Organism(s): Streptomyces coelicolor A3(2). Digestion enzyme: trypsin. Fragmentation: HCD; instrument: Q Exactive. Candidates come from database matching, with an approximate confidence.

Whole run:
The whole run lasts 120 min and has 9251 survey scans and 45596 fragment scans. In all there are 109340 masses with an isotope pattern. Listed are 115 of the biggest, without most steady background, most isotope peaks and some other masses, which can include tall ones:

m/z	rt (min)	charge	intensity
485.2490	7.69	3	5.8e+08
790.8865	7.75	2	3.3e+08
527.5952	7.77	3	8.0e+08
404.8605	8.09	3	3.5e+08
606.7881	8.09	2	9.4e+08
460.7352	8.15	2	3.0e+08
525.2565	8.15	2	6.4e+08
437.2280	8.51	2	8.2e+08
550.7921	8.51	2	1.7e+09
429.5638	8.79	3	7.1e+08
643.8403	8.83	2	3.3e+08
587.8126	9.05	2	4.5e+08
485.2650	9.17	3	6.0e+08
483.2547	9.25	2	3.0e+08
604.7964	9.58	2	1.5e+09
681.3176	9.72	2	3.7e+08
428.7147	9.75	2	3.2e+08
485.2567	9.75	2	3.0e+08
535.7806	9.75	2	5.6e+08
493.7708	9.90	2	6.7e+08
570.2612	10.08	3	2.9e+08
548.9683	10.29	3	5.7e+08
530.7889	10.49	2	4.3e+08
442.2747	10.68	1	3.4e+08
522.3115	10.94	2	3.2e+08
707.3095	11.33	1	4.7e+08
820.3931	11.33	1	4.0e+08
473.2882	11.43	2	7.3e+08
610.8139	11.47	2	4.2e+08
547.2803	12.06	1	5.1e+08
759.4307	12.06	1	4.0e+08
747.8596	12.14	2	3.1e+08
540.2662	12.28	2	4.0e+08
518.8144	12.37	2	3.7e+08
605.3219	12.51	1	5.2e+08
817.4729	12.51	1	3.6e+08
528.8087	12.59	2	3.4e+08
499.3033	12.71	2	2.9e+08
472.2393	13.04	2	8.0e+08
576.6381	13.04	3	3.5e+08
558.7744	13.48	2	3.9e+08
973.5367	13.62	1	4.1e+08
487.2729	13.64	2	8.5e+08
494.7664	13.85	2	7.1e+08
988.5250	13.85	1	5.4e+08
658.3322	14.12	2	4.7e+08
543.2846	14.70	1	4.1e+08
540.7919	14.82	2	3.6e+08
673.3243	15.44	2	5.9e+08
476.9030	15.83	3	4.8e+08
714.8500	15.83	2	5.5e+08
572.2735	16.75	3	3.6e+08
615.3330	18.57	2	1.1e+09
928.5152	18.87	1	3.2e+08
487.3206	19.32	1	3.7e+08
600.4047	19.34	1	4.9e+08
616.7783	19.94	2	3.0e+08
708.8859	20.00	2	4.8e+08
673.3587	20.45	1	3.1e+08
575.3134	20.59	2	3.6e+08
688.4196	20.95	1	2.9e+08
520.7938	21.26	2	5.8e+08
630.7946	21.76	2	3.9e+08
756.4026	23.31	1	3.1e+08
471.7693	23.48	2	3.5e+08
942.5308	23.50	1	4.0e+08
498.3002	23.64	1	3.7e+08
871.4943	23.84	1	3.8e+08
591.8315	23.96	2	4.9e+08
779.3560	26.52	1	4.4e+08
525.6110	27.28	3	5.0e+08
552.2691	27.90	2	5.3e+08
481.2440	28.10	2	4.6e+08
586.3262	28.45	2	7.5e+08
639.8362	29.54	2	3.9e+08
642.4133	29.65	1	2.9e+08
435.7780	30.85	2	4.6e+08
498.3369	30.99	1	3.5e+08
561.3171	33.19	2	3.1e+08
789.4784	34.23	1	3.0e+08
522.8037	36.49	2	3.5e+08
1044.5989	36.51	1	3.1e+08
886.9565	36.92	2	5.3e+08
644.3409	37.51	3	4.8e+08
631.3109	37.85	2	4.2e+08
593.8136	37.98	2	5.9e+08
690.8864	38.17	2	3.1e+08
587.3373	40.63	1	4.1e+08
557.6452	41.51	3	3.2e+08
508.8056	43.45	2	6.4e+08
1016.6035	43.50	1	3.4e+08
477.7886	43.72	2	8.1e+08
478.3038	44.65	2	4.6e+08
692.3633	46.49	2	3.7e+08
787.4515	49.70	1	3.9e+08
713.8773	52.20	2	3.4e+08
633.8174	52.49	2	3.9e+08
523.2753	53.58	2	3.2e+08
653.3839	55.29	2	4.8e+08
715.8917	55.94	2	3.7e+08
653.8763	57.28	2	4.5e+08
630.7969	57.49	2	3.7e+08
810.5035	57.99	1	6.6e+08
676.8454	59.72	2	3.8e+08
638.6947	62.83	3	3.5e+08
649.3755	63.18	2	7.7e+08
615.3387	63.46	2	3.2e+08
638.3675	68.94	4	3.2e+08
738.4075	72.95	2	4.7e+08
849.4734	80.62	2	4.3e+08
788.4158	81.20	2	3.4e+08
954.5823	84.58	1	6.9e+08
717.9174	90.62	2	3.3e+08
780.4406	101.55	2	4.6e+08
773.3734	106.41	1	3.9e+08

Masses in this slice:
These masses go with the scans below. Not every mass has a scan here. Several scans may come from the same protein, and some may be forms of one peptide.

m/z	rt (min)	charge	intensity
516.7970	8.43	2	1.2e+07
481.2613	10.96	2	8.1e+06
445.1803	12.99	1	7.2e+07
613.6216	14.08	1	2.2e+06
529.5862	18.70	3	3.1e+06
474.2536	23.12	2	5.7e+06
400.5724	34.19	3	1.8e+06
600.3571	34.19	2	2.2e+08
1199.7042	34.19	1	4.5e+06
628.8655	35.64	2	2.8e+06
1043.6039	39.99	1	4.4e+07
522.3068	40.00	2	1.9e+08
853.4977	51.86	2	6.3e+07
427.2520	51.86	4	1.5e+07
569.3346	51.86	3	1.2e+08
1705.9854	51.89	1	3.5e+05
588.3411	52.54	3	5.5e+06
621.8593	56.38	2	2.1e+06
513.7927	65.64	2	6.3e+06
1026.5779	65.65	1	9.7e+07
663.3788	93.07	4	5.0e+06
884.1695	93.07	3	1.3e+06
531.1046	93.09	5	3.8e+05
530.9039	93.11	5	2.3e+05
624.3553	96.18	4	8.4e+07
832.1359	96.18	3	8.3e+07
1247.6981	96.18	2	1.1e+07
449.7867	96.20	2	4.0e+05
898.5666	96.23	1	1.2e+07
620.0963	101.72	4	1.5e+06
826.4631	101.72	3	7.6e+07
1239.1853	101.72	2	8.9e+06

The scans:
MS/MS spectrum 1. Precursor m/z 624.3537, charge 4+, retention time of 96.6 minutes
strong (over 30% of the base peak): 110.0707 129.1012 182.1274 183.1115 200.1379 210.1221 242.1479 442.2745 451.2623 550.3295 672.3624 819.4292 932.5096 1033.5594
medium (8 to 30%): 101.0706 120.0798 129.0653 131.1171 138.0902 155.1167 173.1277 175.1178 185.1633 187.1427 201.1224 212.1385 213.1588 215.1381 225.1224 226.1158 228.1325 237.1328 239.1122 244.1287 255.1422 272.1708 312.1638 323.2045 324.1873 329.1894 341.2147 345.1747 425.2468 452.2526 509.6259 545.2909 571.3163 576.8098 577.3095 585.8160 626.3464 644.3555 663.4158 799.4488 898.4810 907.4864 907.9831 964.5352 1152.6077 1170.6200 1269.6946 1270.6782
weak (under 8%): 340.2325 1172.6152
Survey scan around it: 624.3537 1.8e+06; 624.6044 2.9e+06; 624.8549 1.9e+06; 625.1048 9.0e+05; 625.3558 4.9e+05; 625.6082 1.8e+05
Peak annotations:
mz,ion
175.1178,y1
272.1708,y2
329.1894,y3
442.2745,y4
571.3163,y5
672.3624,y6
819.4292,y7
932.5096,y8
1033.5594,y9
1170.6200,y10
585.8160,y10 2+
1269.6946,y11
799.4488,y14 2+
907.4864,y16 2+
228.1325,b2
341.2147,b3
255.1422,y2-NH3
312.1638,y3-NH3
425.2468,y4-NH3
1152.6077,y10-H2O
576.8098,y10-H2O 2+
626.3464,y11-H2O 2+
898.4810,y16-H2O 2+
210.1221,b2-H2O
323.2045,b3-H2O
324.1873,b3-NH3
451.2623,b4-H2O
452.2526,b4-NH3
550.3295,b5-H2O
663.4158,b6-H2O
101.0706,a1
200.1379,a2
173.1277,int. SI-CO
183.1115,int. SI-H2O
185.1633,int. VL-CO
187.1427,int. IT-CO
201.1224,int. SI
213.1588,int. VL
215.1381,int. IT
237.1328,int. VH
239.1122,int. HT
242.1479,int. LQ
244.1287,int. DK
345.1747,int. TDK
110.0707,Imm-H
120.0798,Imm-F
577.3095,y10-H2O 2+ isotope
907.9831,y16 2+ isotope
Candidate sequences:
1. QVLQVITDKSIVHTLFTEIGPR: 0.99
Source protein: Large ribosomal subunit protein bL17 (rplQ, O86775)

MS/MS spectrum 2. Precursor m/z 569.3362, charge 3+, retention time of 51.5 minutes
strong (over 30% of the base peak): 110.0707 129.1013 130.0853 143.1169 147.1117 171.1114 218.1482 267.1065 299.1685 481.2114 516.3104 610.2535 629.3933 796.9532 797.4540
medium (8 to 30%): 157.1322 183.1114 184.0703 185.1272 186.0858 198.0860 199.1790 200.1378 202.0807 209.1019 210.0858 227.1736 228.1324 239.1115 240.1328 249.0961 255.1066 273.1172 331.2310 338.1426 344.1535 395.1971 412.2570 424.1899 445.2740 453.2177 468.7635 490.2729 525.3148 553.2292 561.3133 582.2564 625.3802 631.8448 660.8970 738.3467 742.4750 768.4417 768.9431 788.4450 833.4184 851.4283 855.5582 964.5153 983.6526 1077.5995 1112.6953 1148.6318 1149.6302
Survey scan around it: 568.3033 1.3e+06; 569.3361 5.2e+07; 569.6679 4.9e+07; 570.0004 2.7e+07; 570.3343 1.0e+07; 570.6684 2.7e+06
Peak annotations:
mz,ion
147.1117,y1
218.1482,y2
331.2310,y3
445.2740,y4
516.3104,y5
629.3933,y6
742.4750,y7
855.5582,y8
983.6526,y9
1112.6953,y10
625.3802,y11 2+
660.8970,y12 2+
768.4417,y15 2+
796.9532,y16 2+
171.1114,b2
228.1324,b3
851.4283,b9
964.5153,b10
1077.5995,b11
129.1013,y1-H2O
130.0853,y1-NH3
788.4450,y16-NH3 2+
833.4184,b9-H2O
143.1169,a2
200.1378,a3
157.1322,int. LA-CO
184.0703,int. GGS-H2O
185.1272,int. LA
186.0858,int. AN
199.1790,int. LL-CO
202.0807,int. GGS
209.1019,int. AH
227.1736,int. LL
239.1115,int. HE-CO
249.0961,int. HE-H2O
267.1065,int. HE
273.1172,int. GGSA
299.1685,int. LAN
338.1426,int. AHE
110.0707,Imm-H
768.9431,y15 2+ isotope
797.4540,y16 2+ isotope
Candidate sequences:
1. LGGSAAHEKLLLANLAK: 0.99
Source protein: Large ribosomal subunit protein bL17 (rplQ, O86775)

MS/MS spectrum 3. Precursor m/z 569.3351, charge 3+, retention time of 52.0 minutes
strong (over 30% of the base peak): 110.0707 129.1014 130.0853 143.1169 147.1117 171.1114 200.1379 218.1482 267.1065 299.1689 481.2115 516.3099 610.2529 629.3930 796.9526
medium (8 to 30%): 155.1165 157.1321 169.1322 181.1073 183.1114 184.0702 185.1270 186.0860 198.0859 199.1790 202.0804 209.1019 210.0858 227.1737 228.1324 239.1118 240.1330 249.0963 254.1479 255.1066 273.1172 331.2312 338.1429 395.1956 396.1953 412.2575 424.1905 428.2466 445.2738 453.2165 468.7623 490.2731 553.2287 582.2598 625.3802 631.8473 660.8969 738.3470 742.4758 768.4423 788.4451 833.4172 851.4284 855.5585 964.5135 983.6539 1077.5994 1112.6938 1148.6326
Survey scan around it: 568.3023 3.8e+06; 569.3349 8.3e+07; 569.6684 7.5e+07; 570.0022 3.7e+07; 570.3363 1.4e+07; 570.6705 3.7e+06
The same precursor as scan 2. Shared peaks include that scan's y7, y8, y9, y10, y11 2+, y12 2+, y15 2+ and y16 2+.
Peak annotations:
mz,ion
147.1117,y1
218.1482,y2
331.2312,y3
445.2738,y4
516.3099,y5
629.3930,y6
742.4758,y7
855.5585,y8
983.6539,y9
1112.6938,y10
625.3802,y11 2+
660.8969,y12 2+
768.4423,y15 2+
796.9526,y16 2+
171.1114,b2
228.1324,b3
851.4284,b9
964.5135,b10
1077.5994,b11
129.1014,y1-H2O
130.0853,y1-NH3
428.2466,y4-NH3
788.4451,y16-NH3 2+
833.4172,b9-H2O
143.1169,a2
200.1379,a3
157.1321,int. LA-CO
181.1073,int. AH-CO
184.0702,int. GGS-H2O
185.1270,int. LA
186.0860,int. AN
199.1790,int. LL-CO
202.0804,int. GGS
209.1019,int. AH
227.1737,int. LL
239.1118,int. HE-CO
249.0963,int. HE-H2O
267.1065,int. HE
273.1172,int. GGSA
299.1689,int. LAN
338.1429,int. AHE
110.0707,Imm-H
Candidate sequences:
1. LGGSAAHEKLLLANLAK: 0.99
Source protein: Large ribosomal subunit protein bL17 (rplQ, O86775)

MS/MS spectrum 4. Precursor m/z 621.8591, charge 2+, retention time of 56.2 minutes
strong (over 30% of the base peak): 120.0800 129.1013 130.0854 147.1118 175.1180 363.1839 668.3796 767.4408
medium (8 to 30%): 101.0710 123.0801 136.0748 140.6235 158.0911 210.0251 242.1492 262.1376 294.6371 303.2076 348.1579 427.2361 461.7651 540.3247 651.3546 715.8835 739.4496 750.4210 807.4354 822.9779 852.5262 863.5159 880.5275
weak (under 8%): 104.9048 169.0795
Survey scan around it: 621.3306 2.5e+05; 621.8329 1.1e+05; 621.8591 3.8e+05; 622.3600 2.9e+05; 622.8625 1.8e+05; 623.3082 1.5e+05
Peak annotations:
mz,ion
147.1118,y1
262.1376,y2
363.1839,y3
427.2361,b3
540.3247,b4
668.3796,b5
767.4408,b6
880.5275,b7
129.1013,y1-H2O
130.0854,y1-NH3
651.3546,b5-NH3
750.4210,b6-NH3
863.5159,b7-NH3
739.4496,a6
242.1492,int. LQ
101.0710,Imm-Q
Candidate sequences:
1. (carb)-RQVLQVITDK: 0.75
Source protein: Large ribosomal subunit protein bL17 (rplQ, O86775), if the peptide is right

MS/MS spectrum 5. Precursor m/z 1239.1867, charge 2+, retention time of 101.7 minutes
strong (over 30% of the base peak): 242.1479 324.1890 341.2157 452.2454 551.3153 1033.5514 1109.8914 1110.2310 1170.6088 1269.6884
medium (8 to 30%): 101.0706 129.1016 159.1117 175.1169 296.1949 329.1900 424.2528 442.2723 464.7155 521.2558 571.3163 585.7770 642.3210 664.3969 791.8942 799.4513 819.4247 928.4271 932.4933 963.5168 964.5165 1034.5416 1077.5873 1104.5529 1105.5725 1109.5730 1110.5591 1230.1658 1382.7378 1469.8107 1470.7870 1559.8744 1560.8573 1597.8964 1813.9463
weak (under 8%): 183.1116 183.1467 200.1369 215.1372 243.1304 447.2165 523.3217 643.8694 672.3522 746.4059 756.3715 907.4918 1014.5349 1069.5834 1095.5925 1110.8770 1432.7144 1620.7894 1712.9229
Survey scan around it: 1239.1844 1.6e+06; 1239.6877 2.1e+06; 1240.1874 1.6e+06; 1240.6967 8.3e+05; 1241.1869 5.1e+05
Relative to scan 1, the neutral mass is about 17.03 Da lighter. The peaks in common include scan 1's y6, y7, y8, y9, y10, y11, y14 2+ and y16 2+. Moved by the same mass: scan 1's b3 to 324.1890.
Peak annotations:
mz,ion
175.1169,y1
329.1900,y3
442.2723,y4
571.3163,y5
672.3522,y6
819.4247,y7
932.4933,y8
1033.5514,y9
1170.6088,y10
1269.6884,y11
1469.8107,y13
1597.8964,y14
799.4513,y14 2+
1712.9229,y15
1813.9463,y16
907.4918,y16 2+
1077.5873,y19 2+
324.1890,b3
452.2454,b4
551.3153,b5
664.3969,b6
1095.5925,b10
183.1116,a2
296.1949,a3
424.2528,a4
523.3217,a5
1230.1658,precursor-H2O 2+
215.1372,int. IT
242.1479,int. LQ
243.1304,int. EI
341.2157,int. VLQ
101.0706,Imm-Q
Candidate sequences:
1. (pyro)-QVLQVITDKSIVHTLFTEIGPR: 0.99
Source protein: Large ribosomal subunit protein bL17 (rplQ, O86775)

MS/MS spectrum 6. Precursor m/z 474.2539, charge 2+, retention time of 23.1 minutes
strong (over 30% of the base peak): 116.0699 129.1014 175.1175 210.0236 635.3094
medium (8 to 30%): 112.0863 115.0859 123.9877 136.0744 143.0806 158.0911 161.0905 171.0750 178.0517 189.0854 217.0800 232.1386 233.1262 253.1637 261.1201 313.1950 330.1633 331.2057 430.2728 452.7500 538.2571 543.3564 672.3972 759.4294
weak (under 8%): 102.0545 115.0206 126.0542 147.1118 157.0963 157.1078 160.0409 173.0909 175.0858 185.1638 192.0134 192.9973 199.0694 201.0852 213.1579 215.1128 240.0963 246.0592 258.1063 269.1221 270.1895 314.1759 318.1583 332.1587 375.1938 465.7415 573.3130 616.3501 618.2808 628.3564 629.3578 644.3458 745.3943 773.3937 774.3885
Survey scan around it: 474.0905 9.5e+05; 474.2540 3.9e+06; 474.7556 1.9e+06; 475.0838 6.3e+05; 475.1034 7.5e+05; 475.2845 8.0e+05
Peak annotations:
mz,ion
175.1175,y1
375.1938,y3
538.2571,y4
635.3094,y5
318.1583,y5 2+
157.0963,b1
313.1950,b2
573.3130,b4
644.3458,b5
773.3937,b6
157.1078,y1-H2O
158.0911,y1-NH3
261.1201,y4-NH3 2+
618.2808,y5-NH3
774.3885,y6-NH3
129.1014,a1
616.3501,a5
745.3943,a6
465.7415,precursor-NH3 2+
332.1587,int. PYA
102.0545,Imm-E
112.0863,Imm-R-NH3
136.0744,Imm-Y
Candidate sequences:
1. (carb)-LRPYAER: 0.85
Source protein: Large ribosomal subunit protein bL17 (rplQ, O86775)

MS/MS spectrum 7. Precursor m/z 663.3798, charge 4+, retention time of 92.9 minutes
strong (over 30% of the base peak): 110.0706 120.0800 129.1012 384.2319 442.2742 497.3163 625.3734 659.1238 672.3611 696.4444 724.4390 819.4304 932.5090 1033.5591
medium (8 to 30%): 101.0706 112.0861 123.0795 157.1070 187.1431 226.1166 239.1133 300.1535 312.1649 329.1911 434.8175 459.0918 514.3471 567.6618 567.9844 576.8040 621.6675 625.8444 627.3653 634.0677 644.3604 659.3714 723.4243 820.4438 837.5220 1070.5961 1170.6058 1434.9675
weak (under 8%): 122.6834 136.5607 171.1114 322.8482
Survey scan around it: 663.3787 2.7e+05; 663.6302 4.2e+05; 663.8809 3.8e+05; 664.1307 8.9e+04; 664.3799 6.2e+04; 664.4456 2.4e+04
Compared with scan 1, the neutral mass is about 156.10 Da heavier. Shared peaks include scan 1's y3, y4, y6, y7, y8, y9 and y10. Shifted by that mass: that scan's b2 to 384.2319 (b3 here), b3 to 497.3163 (b4 here).
Peak annotations:
mz,ion
329.1911,y3
442.2742,y4
672.3611,y6
819.4304,y7
932.5090,y8
1033.5591,y9
1170.6058,y10
384.2319,b3
497.3163,b4
625.3734,b5
724.4390,b6
837.5220,b7
157.1070,y1-H2O
312.1649,y3-NH3
576.8040,y10-H2O 2+
696.4444,a6
659.1238,precursor-NH3 4+
171.1114,int. IG
239.1133,int. HT
300.1535,int. EIG
101.0706,Imm-Q
110.0706,Imm-H
112.0861,Imm-R-NH3
120.0800,Imm-F
659.3714,precursor-NH3 4+ isotope
Candidate sequences:
1. RQVLQVITDKSIVHTLFTEIGPR: 0.99
Source protein: Large ribosomal subunit protein bL17 (rplQ, O86775)

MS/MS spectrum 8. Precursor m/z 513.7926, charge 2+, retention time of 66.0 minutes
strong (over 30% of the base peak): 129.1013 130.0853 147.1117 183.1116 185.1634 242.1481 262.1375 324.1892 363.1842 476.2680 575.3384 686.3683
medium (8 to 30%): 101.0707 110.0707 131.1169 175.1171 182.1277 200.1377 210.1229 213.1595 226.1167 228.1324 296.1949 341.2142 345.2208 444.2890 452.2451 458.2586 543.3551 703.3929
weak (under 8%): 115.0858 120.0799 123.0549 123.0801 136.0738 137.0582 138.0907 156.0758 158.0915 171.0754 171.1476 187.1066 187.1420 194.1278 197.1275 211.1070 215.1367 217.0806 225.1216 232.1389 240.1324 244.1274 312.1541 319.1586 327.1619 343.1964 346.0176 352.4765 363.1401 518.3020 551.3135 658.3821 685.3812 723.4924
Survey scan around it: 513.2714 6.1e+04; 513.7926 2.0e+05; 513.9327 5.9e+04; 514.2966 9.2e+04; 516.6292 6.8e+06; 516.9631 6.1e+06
Compared with scan 5, this peptide measures about 1450.79 Da lighter. The peaks in common include that scan's b3, b4 and b5. Moved by the same mass: that scan's y14 to 147.1117 (y1 here), y15 to 262.1375 (y2 here).
Peak annotations:
mz,ion
147.1117,y1
262.1375,y2
363.1842,y3
476.2680,y4
575.3384,y5
703.3929,y6
211.1070,b2
324.1892,b3
452.2451,b4
551.3135,b5
129.1013,y1-H2O
130.0853,y1-NH3
244.1274,y2-H2O
458.2586,y4-H2O
685.3812,y6-H2O
686.3683,y6-NH3
343.1964,y6-H2O 2+
183.1116,a2
296.1949,a3
185.1634,int. VL-CO
187.1420,int. IT-CO
197.1275,int. IT-H2O
200.1377,int. QV-CO
213.1595,int. VL
215.1367,int. IT
217.0806,int. TD
228.1324,int. QV
242.1481,int. LQ
341.2142,int. VLQ
101.0707,Imm-Q
Candidate sequences:
1. (pyro)-QVLQVITDK: 0.99
Source protein: Large ribosomal subunit protein bL17 (rplQ, O86775)

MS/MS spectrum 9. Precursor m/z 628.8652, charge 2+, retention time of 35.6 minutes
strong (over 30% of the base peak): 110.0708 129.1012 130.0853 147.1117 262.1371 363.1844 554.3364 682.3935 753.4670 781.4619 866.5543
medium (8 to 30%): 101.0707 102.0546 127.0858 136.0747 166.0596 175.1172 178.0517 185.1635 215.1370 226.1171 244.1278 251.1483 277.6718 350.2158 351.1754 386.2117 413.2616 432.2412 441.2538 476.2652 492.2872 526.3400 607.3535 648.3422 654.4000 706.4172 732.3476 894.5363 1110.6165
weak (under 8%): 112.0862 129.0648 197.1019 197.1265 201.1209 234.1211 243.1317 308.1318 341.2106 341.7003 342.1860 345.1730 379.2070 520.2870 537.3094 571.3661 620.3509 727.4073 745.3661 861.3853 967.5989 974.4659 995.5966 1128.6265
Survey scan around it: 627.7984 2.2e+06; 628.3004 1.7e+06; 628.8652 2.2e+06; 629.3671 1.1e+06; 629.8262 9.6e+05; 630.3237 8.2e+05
Relative to scan 8, this peptide measures about 230.15 Da heavier. The peaks in common include that scan's y1, y2, y3 and y4. Shifted by that mass: that scan's b2 to 441.2538 (b3 here), b3 to 554.3364 (b4 here), b4 to 682.3935 (b5 here), b5 to 781.4619 (b6 here).
Peak annotations:
mz,ion
147.1117,y1
262.1371,y2
363.1844,y3
476.2652,y4
342.1860,b2
441.2538,b3
554.3364,b4
682.3935,b5
341.7003,b5 2+
781.4619,b6
894.5363,b7
995.5966,b8
1110.6165,b9
129.1012,y1-H2O
130.0853,y1-NH3
244.1278,y2-H2O
345.1730,y3-H2O
537.3094,b4-NH3
413.2616,a3
526.3400,a4
654.4000,a5
753.4670,a6
866.5543,a7
967.5989,a8
620.3509,precursor-NH3 2+
197.1265,int. IT-H2O
215.1370,int. IT
101.0707,Imm-Q
112.0862,Imm-R-NH3
Candidate sequences:
1. (cam)-RQVLQVITDK: 0.70
Source protein: Large ribosomal subunit protein bL17 (rplQ, O86775), if the peptide is right

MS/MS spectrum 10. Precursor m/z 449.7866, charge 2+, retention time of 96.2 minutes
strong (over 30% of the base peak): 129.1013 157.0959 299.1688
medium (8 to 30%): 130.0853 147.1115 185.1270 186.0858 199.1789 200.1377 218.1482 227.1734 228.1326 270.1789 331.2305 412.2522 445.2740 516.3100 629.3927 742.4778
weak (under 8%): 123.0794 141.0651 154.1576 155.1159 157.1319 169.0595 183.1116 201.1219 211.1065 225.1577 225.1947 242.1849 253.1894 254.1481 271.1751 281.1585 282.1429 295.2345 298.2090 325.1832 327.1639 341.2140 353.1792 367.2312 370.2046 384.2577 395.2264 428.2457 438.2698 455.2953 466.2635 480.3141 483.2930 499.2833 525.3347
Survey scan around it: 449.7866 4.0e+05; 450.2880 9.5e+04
Compared with scan 3, the neutral mass is about 807.42 Da lighter. Shared peaks include scan 3's y1, y2, y3, y4, y5, y6 and y7. Moved by the same mass: scan 3's b11 to 270.1789 (b2 here).
Peak annotations:
mz,ion
147.1115,y1
218.1482,y2
331.2305,y3
445.2740,y4
516.3100,y5
629.3927,y6
742.4778,y7
157.0959,b1
270.1789,b2
130.0853,y1-NH3
200.1377,y2-H2O
201.1219,y2-NH3
428.2457,y4-NH3
499.2833,y5-NH3
129.1013,a1
242.1849,a2
157.1319,int. LA-CO
185.1270,int. LA
186.0858,int. AN
199.1789,int. LL-CO
227.1734,int. LL
228.1326,int. NL
298.2090,int. LLA
299.1688,int. LAN
370.2046,int. ANLA
412.2522,int. LLAN
Candidate sequences:
1. (carb)-LLLANLAK: 0.90
Source protein: Large ribosomal subunit protein bL17 (rplQ, O86775)

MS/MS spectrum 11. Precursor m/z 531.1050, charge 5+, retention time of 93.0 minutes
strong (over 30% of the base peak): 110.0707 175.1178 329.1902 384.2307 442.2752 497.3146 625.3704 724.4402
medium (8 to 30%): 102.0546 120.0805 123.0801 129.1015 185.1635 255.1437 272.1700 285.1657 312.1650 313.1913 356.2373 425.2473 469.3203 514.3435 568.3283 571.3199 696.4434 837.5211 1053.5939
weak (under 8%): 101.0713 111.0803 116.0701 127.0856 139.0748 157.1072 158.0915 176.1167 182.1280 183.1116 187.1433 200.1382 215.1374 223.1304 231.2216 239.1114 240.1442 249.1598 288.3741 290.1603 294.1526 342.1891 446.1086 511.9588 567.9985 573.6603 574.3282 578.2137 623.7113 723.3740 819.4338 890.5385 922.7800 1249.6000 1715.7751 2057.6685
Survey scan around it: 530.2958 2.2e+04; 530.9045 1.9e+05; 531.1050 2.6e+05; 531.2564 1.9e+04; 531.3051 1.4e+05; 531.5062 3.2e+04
Peak annotations:
mz,ion
175.1178,y1
272.1700,y2
329.1902,y3
442.2752,y4
571.3199,y5
819.4338,y7
285.1657,b2
384.2307,b3
497.3146,b4
249.1598,b4 2+
625.3704,b5
313.1913,b5 2+
724.4402,b6
837.5211,b7
1053.5939,b9
573.6603,b15 3+
157.1072,y1-H2O
158.0915,y1-NH3
255.1437,y2-NH3
312.1650,y3-NH3
425.2473,y4-NH3
356.2373,a3
469.3203,a4
696.4434,a6
187.1433,int. IT-CO
215.1374,int. IT
239.1114,int. HT
101.0713,Imm-Q
102.0546,Imm-E
110.0707,Imm-H
120.0805,Imm-F
Candidate sequences:
1. RQVLQVITDKSIVHTLFTEIGPR via the M+1 peak: 0.99
Source protein: Large ribosomal subunit protein bL17 (rplQ, O86775)

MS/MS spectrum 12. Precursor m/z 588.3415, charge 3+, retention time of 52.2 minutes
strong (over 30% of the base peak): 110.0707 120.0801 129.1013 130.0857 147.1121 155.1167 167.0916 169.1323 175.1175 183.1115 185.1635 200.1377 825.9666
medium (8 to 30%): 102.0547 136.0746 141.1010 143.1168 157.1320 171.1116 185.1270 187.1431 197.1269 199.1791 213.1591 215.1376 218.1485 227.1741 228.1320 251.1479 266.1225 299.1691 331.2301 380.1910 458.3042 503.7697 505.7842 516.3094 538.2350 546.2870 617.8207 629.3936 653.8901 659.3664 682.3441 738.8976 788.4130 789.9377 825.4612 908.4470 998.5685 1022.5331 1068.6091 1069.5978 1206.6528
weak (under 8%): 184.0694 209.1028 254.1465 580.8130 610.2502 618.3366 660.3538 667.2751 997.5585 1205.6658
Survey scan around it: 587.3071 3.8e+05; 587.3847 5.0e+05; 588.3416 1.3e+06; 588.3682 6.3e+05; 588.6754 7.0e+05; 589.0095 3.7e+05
Peak annotations:
mz,ion
147.1121,y1
218.1485,y2
331.2301,y3
516.3094,y5
629.3936,y6
653.8901,y11 2+
825.4612,y16 2+
171.1116,b2
228.1320,b3
908.4470,b9
129.1013,y1-H2O
130.0857,y1-NH3
143.1168,a2
200.1377,a3
299.1691,int. LAN
102.0547,Imm-E
110.0707,Imm-H
825.9666,y16 2+ isotope
Candidate sequences:
1. LGGSAAH(cam)EKLLLANLAK: 0.35
2. LGGSAAHEK(cam)LLLANLAK: 0.30
3. LGGSAAHE(cam)KLLLANLAK: 0.05
Source protein: Large ribosomal subunit protein bL17 (rplQ, O86775), if the peptide is right

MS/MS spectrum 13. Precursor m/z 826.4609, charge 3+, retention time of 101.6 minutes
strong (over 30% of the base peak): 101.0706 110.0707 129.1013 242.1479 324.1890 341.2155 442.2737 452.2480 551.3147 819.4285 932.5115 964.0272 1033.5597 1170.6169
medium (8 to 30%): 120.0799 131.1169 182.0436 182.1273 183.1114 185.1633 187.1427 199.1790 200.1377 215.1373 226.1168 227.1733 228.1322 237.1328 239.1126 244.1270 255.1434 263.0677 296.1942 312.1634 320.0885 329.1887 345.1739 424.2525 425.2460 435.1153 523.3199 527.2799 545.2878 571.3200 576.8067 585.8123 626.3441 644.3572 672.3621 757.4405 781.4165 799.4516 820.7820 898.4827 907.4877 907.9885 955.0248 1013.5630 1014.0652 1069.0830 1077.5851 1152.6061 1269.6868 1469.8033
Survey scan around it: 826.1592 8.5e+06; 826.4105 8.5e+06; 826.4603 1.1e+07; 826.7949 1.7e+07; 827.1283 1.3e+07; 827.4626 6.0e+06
Same neutral mass as scan 5, in a different charge state and at about the same time. Recurring here: scan 5's y8, y9, y10, y11, y13, y14 2+, y16 2+ and y19 2+.
Peak annotations:
mz,ion
329.1887,y3
442.2737,y4
571.3200,y5
672.3621,y6
819.4285,y7
932.5115,y8
1033.5597,y9
1170.6169,y10
585.8123,y10 2+
1269.6868,y11
1469.8033,y13
799.4516,y14 2+
907.4877,y16 2+
964.0272,y17 2+
1013.5630,y18 2+
1077.5851,y19 2+
324.1890,b3
452.2480,b4
551.3147,b5
255.1434,y2-NH3
312.1634,y3-NH3
425.2460,y4-NH3
1152.6061,y10-H2O
576.8067,y10-H2O 2+
626.3441,y11-H2O 2+
898.4827,y16-H2O 2+
955.0248,y17-H2O 2+
1069.0830,y19-NH3 2+
183.1114,a2
296.1942,a3
424.2525,a4
523.3199,a5
820.7820,precursor-NH3 3+
187.1427,int. IT-CO
200.1377,int. QV-CO
215.1373,int. IT
228.1322,int. QV
237.1328,int. VH
239.1126,int. HT
242.1479,int. LQ
244.1270,int. DK
341.2155,int. VLQ
345.1739,int. TDK
101.0706,Imm-Q
110.0707,Imm-H
120.0799,Imm-F
907.9885,y16 2+ isotope
1014.0652,y18 2+ isotope
Candidate sequences:
1. (pyro)-QVLQVITDKSIVHTLFTEIGPR: 0.99
Source protein: Large ribosomal subunit protein bL17 (rplQ, O86775)

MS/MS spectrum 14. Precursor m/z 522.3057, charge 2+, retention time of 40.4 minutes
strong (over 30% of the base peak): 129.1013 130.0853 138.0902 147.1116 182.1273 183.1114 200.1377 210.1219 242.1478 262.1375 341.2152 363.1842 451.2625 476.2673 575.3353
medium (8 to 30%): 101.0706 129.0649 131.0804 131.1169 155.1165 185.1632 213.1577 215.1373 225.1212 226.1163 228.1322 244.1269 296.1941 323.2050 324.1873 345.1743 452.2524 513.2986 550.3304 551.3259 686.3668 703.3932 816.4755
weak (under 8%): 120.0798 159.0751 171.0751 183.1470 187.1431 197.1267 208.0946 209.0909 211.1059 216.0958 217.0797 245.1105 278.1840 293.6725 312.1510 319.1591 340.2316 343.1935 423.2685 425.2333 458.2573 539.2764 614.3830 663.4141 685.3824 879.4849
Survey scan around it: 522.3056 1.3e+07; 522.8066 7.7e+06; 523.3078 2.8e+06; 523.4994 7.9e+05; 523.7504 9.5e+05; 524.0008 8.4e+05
Compared with scan 8, this peptide measures about 17.03 Da heavier. The peaks in common include that scan's y1, y2, y3, y4, y5 and y6. Moved by the same mass: that scan's b2 to 228.1322, b3 to 341.2152.
Peak annotations:
mz,ion
147.1116,y1
262.1375,y2
363.1842,y3
476.2673,y4
575.3353,y5
703.3932,y6
816.4755,y7
228.1322,b2
341.2152,b3
129.1013,y1-H2O
130.0853,y1-NH3
244.1269,y2-H2O
245.1105,y2-NH3
345.1743,y3-H2O
458.2573,y4-H2O
685.3824,y6-H2O
686.3668,y6-NH3
343.1935,y6-H2O 2+
210.1219,b2-H2O
211.1059,b2-NH3
323.2050,b3-H2O
324.1873,b3-NH3
451.2625,b4-H2O
550.3304,b5-H2O
663.4141,b6-H2O
879.4849,b8-H2O
101.0706,a1
200.1377,a2
513.2986,precursor-H2O 2+
185.1632,int. VL-CO
187.1431,int. IT-CO
197.1267,int. IT-H2O
213.1577,int. VL
215.1373,int. IT
217.0797,int. TD
242.1478,int. LQ
Candidate sequences:
1. QVLQVITDK: 0.99
Source protein: Large ribosomal subunit protein bL17 (rplQ, O86775)

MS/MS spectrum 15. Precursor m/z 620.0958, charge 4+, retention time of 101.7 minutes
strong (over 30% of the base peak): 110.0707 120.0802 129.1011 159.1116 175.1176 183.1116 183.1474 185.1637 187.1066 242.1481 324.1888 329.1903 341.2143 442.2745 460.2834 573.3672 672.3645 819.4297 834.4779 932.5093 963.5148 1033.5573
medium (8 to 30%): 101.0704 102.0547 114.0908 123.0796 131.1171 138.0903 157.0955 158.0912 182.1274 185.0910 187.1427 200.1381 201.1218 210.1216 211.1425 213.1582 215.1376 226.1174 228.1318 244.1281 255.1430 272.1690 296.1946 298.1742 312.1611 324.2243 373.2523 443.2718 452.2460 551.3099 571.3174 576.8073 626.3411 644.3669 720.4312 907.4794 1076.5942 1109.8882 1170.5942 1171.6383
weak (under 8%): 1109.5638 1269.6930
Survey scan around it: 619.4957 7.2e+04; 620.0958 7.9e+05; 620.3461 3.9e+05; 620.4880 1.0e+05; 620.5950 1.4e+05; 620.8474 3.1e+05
The same neutral mass as scan 5, in a different charge state and at about the same time. The peaks in common include that scan's y4, y5, y6, y7, y8, y9, y11 and y16 2+.
Peak annotations:
mz,ion
175.1176,y1
272.1690,y2
329.1903,y3
442.2745,y4
571.3174,y5
672.3645,y6
819.4297,y7
932.5093,y8
1033.5573,y9
1269.6930,y11
907.4794,y16 2+
324.1888,b3
452.2460,b4
551.3099,b5
158.0912,y1-NH3
255.1430,y2-NH3
312.1611,y3-NH3
576.8073,y10-H2O 2+
626.3411,y11-H2O 2+
183.1116,a2
296.1946,a3
185.1637,int. VL-CO
187.1427,int. IT-CO
200.1381,int. QV-CO
201.1218,int. SI
213.1582,int. VL
215.1376,int. IT
228.1318,int. QV
242.1481,int. LQ
244.1281,int. DK
341.2143,int. VLQ
101.0704,Imm-Q
102.0547,Imm-E
110.0707,Imm-H
120.0802,Imm-F
Candidate sequences:
1. (pyro)-QVLQVITDKSIVHTLFTEIGPR: 0.99
Source protein: Large ribosomal subunit protein bL17 (rplQ, O86775)

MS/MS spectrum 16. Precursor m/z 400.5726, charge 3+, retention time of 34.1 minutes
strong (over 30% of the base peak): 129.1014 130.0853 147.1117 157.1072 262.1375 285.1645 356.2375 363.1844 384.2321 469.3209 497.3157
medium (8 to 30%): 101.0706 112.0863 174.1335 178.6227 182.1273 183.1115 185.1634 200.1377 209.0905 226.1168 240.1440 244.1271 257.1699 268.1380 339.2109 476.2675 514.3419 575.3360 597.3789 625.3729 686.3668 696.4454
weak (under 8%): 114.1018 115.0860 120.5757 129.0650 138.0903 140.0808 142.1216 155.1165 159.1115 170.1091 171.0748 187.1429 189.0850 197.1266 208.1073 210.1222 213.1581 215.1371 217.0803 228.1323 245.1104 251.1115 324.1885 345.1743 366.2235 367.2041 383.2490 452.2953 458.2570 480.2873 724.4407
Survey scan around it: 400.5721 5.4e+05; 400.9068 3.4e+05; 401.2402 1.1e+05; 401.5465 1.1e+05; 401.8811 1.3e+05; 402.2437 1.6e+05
Against scan 14, the neutral mass is about 156.10 Da heavier. Recurring here: that scan's y1, y2, y3, y4 and y5. Moved by the same mass: that scan's b2 to 384.2321 (b3 here), b3 to 497.3157 (b4 here).
Peak annotations:
mz,ion
147.1117,y1
262.1375,y2
363.1844,y3
476.2675,y4
575.3360,y5
285.1645,b2
384.2321,b3
497.3157,b4
625.3729,b5
724.4407,b6
129.1014,y1-H2O
130.0853,y1-NH3
244.1271,y2-H2O
245.1104,y2-NH3
345.1743,y3-H2O
458.2570,y4-H2O
686.3668,y6-NH3
268.1380,b2-NH3
366.2235,b3-H2O
367.2041,b3-NH3
480.2873,b4-NH3
257.1699,a2
356.2375,a3
469.3209,a4
597.3789,a5
696.4454,a6
185.1634,int. VL-CO
187.1429,int. IT-CO
189.0850,int. TD-CO
197.1266,int. IT-H2O
200.1377,int. QV-CO
213.1581,int. VL
215.1371,int. IT
217.0803,int. TD
228.1323,int. QV
101.0706,Imm-Q
112.0863,Imm-R-NH3
Candidate sequences:
1. RQVLQVITDK: 0.99
Source protein: Large ribosomal subunit protein bL17 (rplQ, O86775)

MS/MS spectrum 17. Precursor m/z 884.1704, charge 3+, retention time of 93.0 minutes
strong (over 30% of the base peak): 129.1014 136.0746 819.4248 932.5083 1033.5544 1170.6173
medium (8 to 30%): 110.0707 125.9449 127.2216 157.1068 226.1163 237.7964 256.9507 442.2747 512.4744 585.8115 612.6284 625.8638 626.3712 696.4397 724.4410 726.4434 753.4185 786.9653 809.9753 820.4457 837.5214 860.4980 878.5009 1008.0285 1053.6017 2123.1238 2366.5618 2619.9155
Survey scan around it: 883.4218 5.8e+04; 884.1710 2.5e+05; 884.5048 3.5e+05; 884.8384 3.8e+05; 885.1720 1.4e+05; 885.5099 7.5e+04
The same neutral mass as scan 7, at another charge and at about the same time. Shared peaks include scan 7's b6, b7, y4, y7, y8, y9 and y10.
Peak annotations:
mz,ion
442.2747,y4
819.4248,y7
932.5083,y8
1033.5544,y9
1170.6173,y10
585.8115,y10 2+
724.4410,b6
837.5214,b7
1053.6017,b9
157.1068,y1-H2O
625.8638,b11-H2O 2+
878.5009,precursor-NH3 3+
110.0707,Imm-H
626.3712,b11-H2O 2+ isotope
Candidate sequences:
1. RQVLQVITDKSIVHTLFTEIGPR: 0.90
Source protein: Large ribosomal subunit protein bL17 (rplQ, O86775)

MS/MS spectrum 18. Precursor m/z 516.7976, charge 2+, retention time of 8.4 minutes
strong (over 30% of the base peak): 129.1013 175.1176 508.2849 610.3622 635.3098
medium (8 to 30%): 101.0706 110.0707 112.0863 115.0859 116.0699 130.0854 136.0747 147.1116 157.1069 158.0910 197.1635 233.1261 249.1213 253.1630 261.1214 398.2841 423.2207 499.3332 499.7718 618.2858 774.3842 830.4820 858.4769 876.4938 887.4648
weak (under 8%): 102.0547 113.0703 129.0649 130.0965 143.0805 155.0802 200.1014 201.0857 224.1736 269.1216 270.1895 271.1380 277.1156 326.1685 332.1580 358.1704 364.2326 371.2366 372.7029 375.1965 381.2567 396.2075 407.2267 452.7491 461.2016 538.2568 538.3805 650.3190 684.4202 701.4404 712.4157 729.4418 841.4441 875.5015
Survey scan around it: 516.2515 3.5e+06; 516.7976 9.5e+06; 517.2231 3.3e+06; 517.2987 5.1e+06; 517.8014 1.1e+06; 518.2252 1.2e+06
Compared with scan 6, the neutral mass is about 85.09 Da heavier. Shared peaks include that scan's y1, y3, y4 and y5. Moved by the same mass: scan 6's b2 to 398.2841 (b3 here), b5 to 729.4418 (b6 here), b6 to 858.4769 (b7 here).
Peak annotations:
mz,ion
175.1176,y1
375.1965,y3
538.2568,y4
635.3098,y5
396.2075,y6 2+
452.7491,y7 2+
398.2841,b3
729.4418,b6
858.4769,b7
157.1069,y1-H2O
158.0910,y1-NH3
358.1704,y3-NH3
261.1214,y4-NH3 2+
618.2858,y5-NH3
774.3842,y6-NH3
887.4648,y7-NH3
224.1736,b2-H2O
381.2567,b3-NH3
712.4157,b6-NH3
841.4441,b7-NH3
701.4404,a6
830.4820,a7
508.2849,precursor-NH3 2+
201.0857,int. AE
270.1895,int. LR
332.1580,int. PYA
461.2016,int. PYAE
102.0547,Imm-E
112.0863,Imm-R-NH3
136.0747,Imm-Y
Candidate sequences:
1. KLRPYAER: 0.99
Source protein: Large ribosomal subunit protein bL17 (rplQ, O86775)

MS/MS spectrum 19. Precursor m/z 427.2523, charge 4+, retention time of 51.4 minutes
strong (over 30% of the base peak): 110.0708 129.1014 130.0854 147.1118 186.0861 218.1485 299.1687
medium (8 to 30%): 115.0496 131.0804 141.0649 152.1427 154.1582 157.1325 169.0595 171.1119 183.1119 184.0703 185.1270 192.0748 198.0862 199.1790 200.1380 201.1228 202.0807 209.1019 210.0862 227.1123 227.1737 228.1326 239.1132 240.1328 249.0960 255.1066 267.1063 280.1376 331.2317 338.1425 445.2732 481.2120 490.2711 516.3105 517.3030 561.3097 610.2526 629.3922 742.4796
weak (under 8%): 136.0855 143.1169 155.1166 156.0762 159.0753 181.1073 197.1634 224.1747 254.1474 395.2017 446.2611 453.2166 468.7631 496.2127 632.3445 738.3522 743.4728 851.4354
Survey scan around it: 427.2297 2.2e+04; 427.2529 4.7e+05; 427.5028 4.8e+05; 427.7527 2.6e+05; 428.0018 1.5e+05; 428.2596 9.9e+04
Same neutral mass as scan 3, in a different charge state. The peaks in common include that scan's b9, y1, y2, y3, y4, y5, y6 and y7.
Peak annotations:
mz,ion
147.1118,y1
218.1485,y2
331.2317,y3
445.2732,y4
516.3105,y5
629.3922,y6
742.4796,y7
171.1119,b2
228.1326,b3
851.4354,b9
129.1014,y1-H2O
130.0854,y1-NH3
201.1228,y2-NH3
143.1169,a2
200.1380,a3
184.0703,int. GGS-H2O
202.0807,int. GGS
280.1376,int. AAH
299.1687,int. LAN
338.1425,int. AHE
395.2017,int. HEK
110.0708,Imm-H
Candidate sequences:
1. LGGSAAHEKLLLANLAK: 0.99
Source protein: Large ribosomal subunit protein bL17 (rplQ, O86775)

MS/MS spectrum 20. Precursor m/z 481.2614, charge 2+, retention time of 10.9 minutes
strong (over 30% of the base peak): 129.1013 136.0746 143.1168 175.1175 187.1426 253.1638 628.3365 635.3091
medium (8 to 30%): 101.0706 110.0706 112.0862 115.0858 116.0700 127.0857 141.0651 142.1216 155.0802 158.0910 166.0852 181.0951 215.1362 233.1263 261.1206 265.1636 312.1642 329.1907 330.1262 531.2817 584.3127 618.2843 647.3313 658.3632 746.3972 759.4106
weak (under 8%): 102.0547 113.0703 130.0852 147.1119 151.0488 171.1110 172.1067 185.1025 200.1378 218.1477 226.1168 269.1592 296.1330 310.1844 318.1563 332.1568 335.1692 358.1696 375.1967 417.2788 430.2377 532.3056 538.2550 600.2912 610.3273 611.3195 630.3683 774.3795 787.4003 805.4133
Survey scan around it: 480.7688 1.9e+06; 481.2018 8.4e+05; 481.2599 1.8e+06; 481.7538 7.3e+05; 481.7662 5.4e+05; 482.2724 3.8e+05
Compared with scan 6, the neutral mass is about 14.01 Da heavier. Shared peaks include that scan's y1, y3, y4, y5 and y5 2+. Shifted by that mass: that scan's b1 to 171.1110, b5 to 658.3632, b6 to 787.4003.
Peak annotations:
mz,ion
175.1175,y1
375.1967,y3
538.2550,y4
635.3091,y5
318.1563,y5 2+
171.1110,b1
658.3632,b5
787.4003,b6
158.0910,y1-NH3
358.1696,y3-NH3
261.1206,y4-NH3 2+
618.2843,y5-NH3
774.3795,y6-NH3
310.1844,b2-NH3
143.1168,a1
630.3683,a5
759.4106,a6
332.1568,int. PYA
102.0547,Imm-E
112.0862,Imm-R-NH3
136.0746,Imm-Y
Candidate sequences:
1. (cam)-LRPYAER: 0.90
Source protein: Large ribosomal subunit protein bL17 (rplQ, O86775)

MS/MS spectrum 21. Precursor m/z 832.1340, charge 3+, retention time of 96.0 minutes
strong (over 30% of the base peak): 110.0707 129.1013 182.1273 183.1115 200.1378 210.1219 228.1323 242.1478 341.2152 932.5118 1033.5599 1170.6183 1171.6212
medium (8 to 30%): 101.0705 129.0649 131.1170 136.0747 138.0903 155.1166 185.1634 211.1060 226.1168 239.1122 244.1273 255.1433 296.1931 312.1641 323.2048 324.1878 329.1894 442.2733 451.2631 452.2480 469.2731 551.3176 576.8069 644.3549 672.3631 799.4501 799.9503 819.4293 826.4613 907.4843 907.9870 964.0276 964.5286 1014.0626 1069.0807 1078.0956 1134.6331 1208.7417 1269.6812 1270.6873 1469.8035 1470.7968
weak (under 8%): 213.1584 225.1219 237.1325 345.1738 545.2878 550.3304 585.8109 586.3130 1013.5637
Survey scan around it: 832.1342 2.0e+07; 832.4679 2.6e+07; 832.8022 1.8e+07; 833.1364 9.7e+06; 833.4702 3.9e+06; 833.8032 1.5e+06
Same neutral mass as scan 1, in a different charge state. Recurring here: that scan's y7, y8, y9, y10, y10 2+, y11, y14 2+ and y16 2+.
Peak annotations:
mz,ion
329.1894,y3
442.2733,y4
672.3631,y6
819.4293,y7
932.5118,y8
1033.5599,y9
1170.6183,y10
585.8109,y10 2+
1269.6812,y11
1469.8035,y13
799.4501,y14 2+
907.4843,y16 2+
964.0276,y17 2+
1013.5637,y18 2+
228.1323,b2
341.2152,b3
469.2731,b4
255.1433,y2-NH3
312.1641,y3-NH3
576.8069,y10-H2O 2+
1069.0807,y19-NH3 2+
210.1219,b2-H2O
211.1060,b2-NH3
323.2048,b3-H2O
324.1878,b3-NH3
451.2631,b4-H2O
452.2480,b4-NH3
550.3304,b5-H2O
551.3176,b5-NH3
101.0705,a1
200.1378,a2
826.4613,precursor-NH3 3+
185.1634,int. VL-CO
213.1584,int. VL
237.1325,int. VH
239.1122,int. HT
242.1478,int. LQ
244.1273,int. DK
345.1738,int. TDK
110.0707,Imm-H
586.3130,y10 2+ isotope
799.9503,y14 2+ isotope
907.9870,y16 2+ isotope
1014.0626,y18 2+ isotope
1171.6212,y10 isotope
1270.6873,y11 isotope
1470.7968,y13 isotope
Candidate sequences:
1. QVLQVITDKSIVHTLFTEIGPR: 0.99
Source protein: Large ribosomal subunit protein bL17 (rplQ, O86775)

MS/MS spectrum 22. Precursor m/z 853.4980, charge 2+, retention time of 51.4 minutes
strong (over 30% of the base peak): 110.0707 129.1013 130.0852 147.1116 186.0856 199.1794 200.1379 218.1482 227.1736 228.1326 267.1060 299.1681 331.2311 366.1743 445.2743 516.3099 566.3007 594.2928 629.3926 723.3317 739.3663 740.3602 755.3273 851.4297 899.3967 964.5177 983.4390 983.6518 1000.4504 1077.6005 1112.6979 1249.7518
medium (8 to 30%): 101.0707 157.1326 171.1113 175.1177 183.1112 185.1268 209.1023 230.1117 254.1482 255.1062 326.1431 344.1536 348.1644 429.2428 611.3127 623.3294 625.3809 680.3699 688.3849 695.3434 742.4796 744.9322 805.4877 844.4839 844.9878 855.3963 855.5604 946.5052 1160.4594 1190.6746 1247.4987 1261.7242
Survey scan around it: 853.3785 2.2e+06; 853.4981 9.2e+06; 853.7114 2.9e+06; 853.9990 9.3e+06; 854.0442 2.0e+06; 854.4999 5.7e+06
The same neutral mass as scan 19, in a different charge state and at about the same time. Recurring here: scan 19's b9, y1, y2, y3, y4, y5, y6 and y7.
Peak annotations:
mz,ion
147.1116,y1
218.1482,y2
331.2311,y3
445.2743,y4
516.3099,y5
629.3926,y6
742.4796,y7
855.5604,y8
983.6518,y9
1112.6979,y10
1249.7518,y11
625.3809,y11 2+
171.1113,b2
228.1326,b3
594.2928,b7
723.3317,b8
851.4297,b9
964.5177,b10
1077.6005,b11
1190.6746,b12
1261.7242,b13
688.3849,b14 2+
744.9322,b15 2+
129.1013,y1-H2O
130.0852,y1-NH3
946.5052,b10-H2O
200.1379,a3
566.3007,a7
695.3434,a8
844.4839,precursor-H2O 2+
844.9878,precursor-NH3 2+
157.1326,int. LA-CO
185.1268,int. LA
186.0856,int. AN
199.1794,int. LL-CO
209.1023,int. AH
227.1736,int. LL
230.1117,int. SAA
267.1060,int. HE
299.1681,int. LAN
110.0707,Imm-H
Candidate sequences:
1. LGGSAAHEKLLLANLAK: 0.98
Source protein: Large ribosomal subunit protein bL17 (rplQ, O86775)
Probably mixed in: DIHPEYVETQVSC(cam)TC(cam)GASFTTR/3 at m/z 853.38, with y1 175.1177, b3 366.1743, y5 611.3127, y7 739.3663, b6 755.3273, y8 899.3967, b8 983.4390, y9 1000.4504, y11 1247.4987

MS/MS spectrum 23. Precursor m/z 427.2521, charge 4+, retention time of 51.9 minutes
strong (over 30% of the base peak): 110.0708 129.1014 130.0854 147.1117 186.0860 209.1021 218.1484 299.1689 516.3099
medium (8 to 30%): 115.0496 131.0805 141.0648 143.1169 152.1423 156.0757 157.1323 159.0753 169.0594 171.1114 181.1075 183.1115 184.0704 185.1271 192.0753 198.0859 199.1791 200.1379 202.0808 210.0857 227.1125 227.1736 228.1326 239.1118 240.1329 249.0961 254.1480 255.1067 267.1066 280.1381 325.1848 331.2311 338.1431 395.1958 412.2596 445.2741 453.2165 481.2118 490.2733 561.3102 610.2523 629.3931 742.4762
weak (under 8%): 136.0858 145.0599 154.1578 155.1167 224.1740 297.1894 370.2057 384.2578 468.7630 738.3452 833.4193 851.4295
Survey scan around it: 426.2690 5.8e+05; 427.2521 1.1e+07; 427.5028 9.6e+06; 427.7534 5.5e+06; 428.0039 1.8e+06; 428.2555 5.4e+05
Same precursor as scan 19. The peaks in common include scan 19's b9, y1, y2, y3, y4, y5, y6 and y7.
Peak annotations:
mz,ion
147.1117,y1
218.1484,y2
331.2311,y3
445.2741,y4
516.3099,y5
629.3931,y6
742.4762,y7
171.1114,b2
228.1326,b3
851.4295,b9
129.1014,y1-H2O
130.0854,y1-NH3
833.4193,b9-H2O
143.1169,a2
200.1379,a3
184.0704,int. GGS-H2O
202.0808,int. GGS
280.1381,int. AAH
299.1689,int. LAN
338.1431,int. AHE
370.2057,int. ANLA
110.0708,Imm-H
Candidate sequences:
1. LGGSAAHEKLLLANLAK: 0.99
Source protein: Large ribosomal subunit protein bL17 (rplQ, O86775)

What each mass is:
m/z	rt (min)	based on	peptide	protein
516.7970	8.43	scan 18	KLRPYAER	rplQ
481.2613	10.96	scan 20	(cam)-LRPYAER	rplQ
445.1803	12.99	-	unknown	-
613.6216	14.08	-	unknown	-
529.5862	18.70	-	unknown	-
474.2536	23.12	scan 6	(carb)-LRPYAER	rplQ
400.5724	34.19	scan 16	RQVLQVITDK	rplQ
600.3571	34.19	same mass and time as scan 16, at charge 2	RQVLQVITDK	rplQ
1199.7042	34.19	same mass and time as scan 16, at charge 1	RQVLQVITDK	rplQ
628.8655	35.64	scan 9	(cam)-RQVLQVITDK (uncertain)	rplQ, if the peptide is right
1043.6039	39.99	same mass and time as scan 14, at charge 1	QVLQVITDK	rplQ
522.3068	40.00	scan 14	QVLQVITDK	rplQ
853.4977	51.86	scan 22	LGGSAAHEKLLLANLAK	rplQ
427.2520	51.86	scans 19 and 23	LGGSAAHEKLLLANLAK	rplQ
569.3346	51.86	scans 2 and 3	LGGSAAHEKLLLANLAK	rplQ
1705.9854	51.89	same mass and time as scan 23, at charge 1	LGGSAAHEKLLLANLAK	rplQ
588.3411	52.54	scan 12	LGGSAAH(cam)EKLLLANLAK (only a guess)	rplQ, if the peptide is right
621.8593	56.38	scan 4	(carb)-RQVLQVITDK (uncertain)	rplQ, if the peptide is right
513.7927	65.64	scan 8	(pyro)-QVLQVITDK	rplQ
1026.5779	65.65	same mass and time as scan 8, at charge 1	(pyro)-QVLQVITDK	rplQ
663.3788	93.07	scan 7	RQVLQVITDKSIVHTLFTEIGPR	rplQ
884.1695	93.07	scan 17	RQVLQVITDKSIVHTLFTEIGPR	rplQ
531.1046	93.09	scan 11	RQVLQVITDKSIVHTLFTEIGPR via the M+1 peak	rplQ
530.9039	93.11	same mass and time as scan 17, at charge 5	RQVLQVITDKSIVHTLFTEIGPR	rplQ
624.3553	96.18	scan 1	QVLQVITDKSIVHTLFTEIGPR	rplQ
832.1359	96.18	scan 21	QVLQVITDKSIVHTLFTEIGPR	rplQ
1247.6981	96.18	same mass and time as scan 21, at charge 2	QVLQVITDKSIVHTLFTEIGPR	rplQ
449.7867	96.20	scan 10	(carb)-LLLANLAK	rplQ
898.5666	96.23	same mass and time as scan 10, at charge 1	(carb)-LLLANLAK	rplQ
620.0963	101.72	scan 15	(pyro)-QVLQVITDKSIVHTLFTEIGPR	rplQ
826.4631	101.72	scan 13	(pyro)-QVLQVITDKSIVHTLFTEIGPR	rplQ
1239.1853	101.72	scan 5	(pyro)-QVLQVITDKSIVHTLFTEIGPR	rplQ

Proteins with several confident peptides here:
- Scans 1, 2, 3, 5, 6, 7, 8, 10, 11, 13, 14, 15, 16, 17, 18, 19, 20, 21, 22 and 23: 8 peptides of Large ribosomal subunit protein bL17 (rplQ, O86775). These scans cover residues 10-26, 43-50 and 64-86 of its 168 residues. Scans 4, 9 and 12 may belong here too.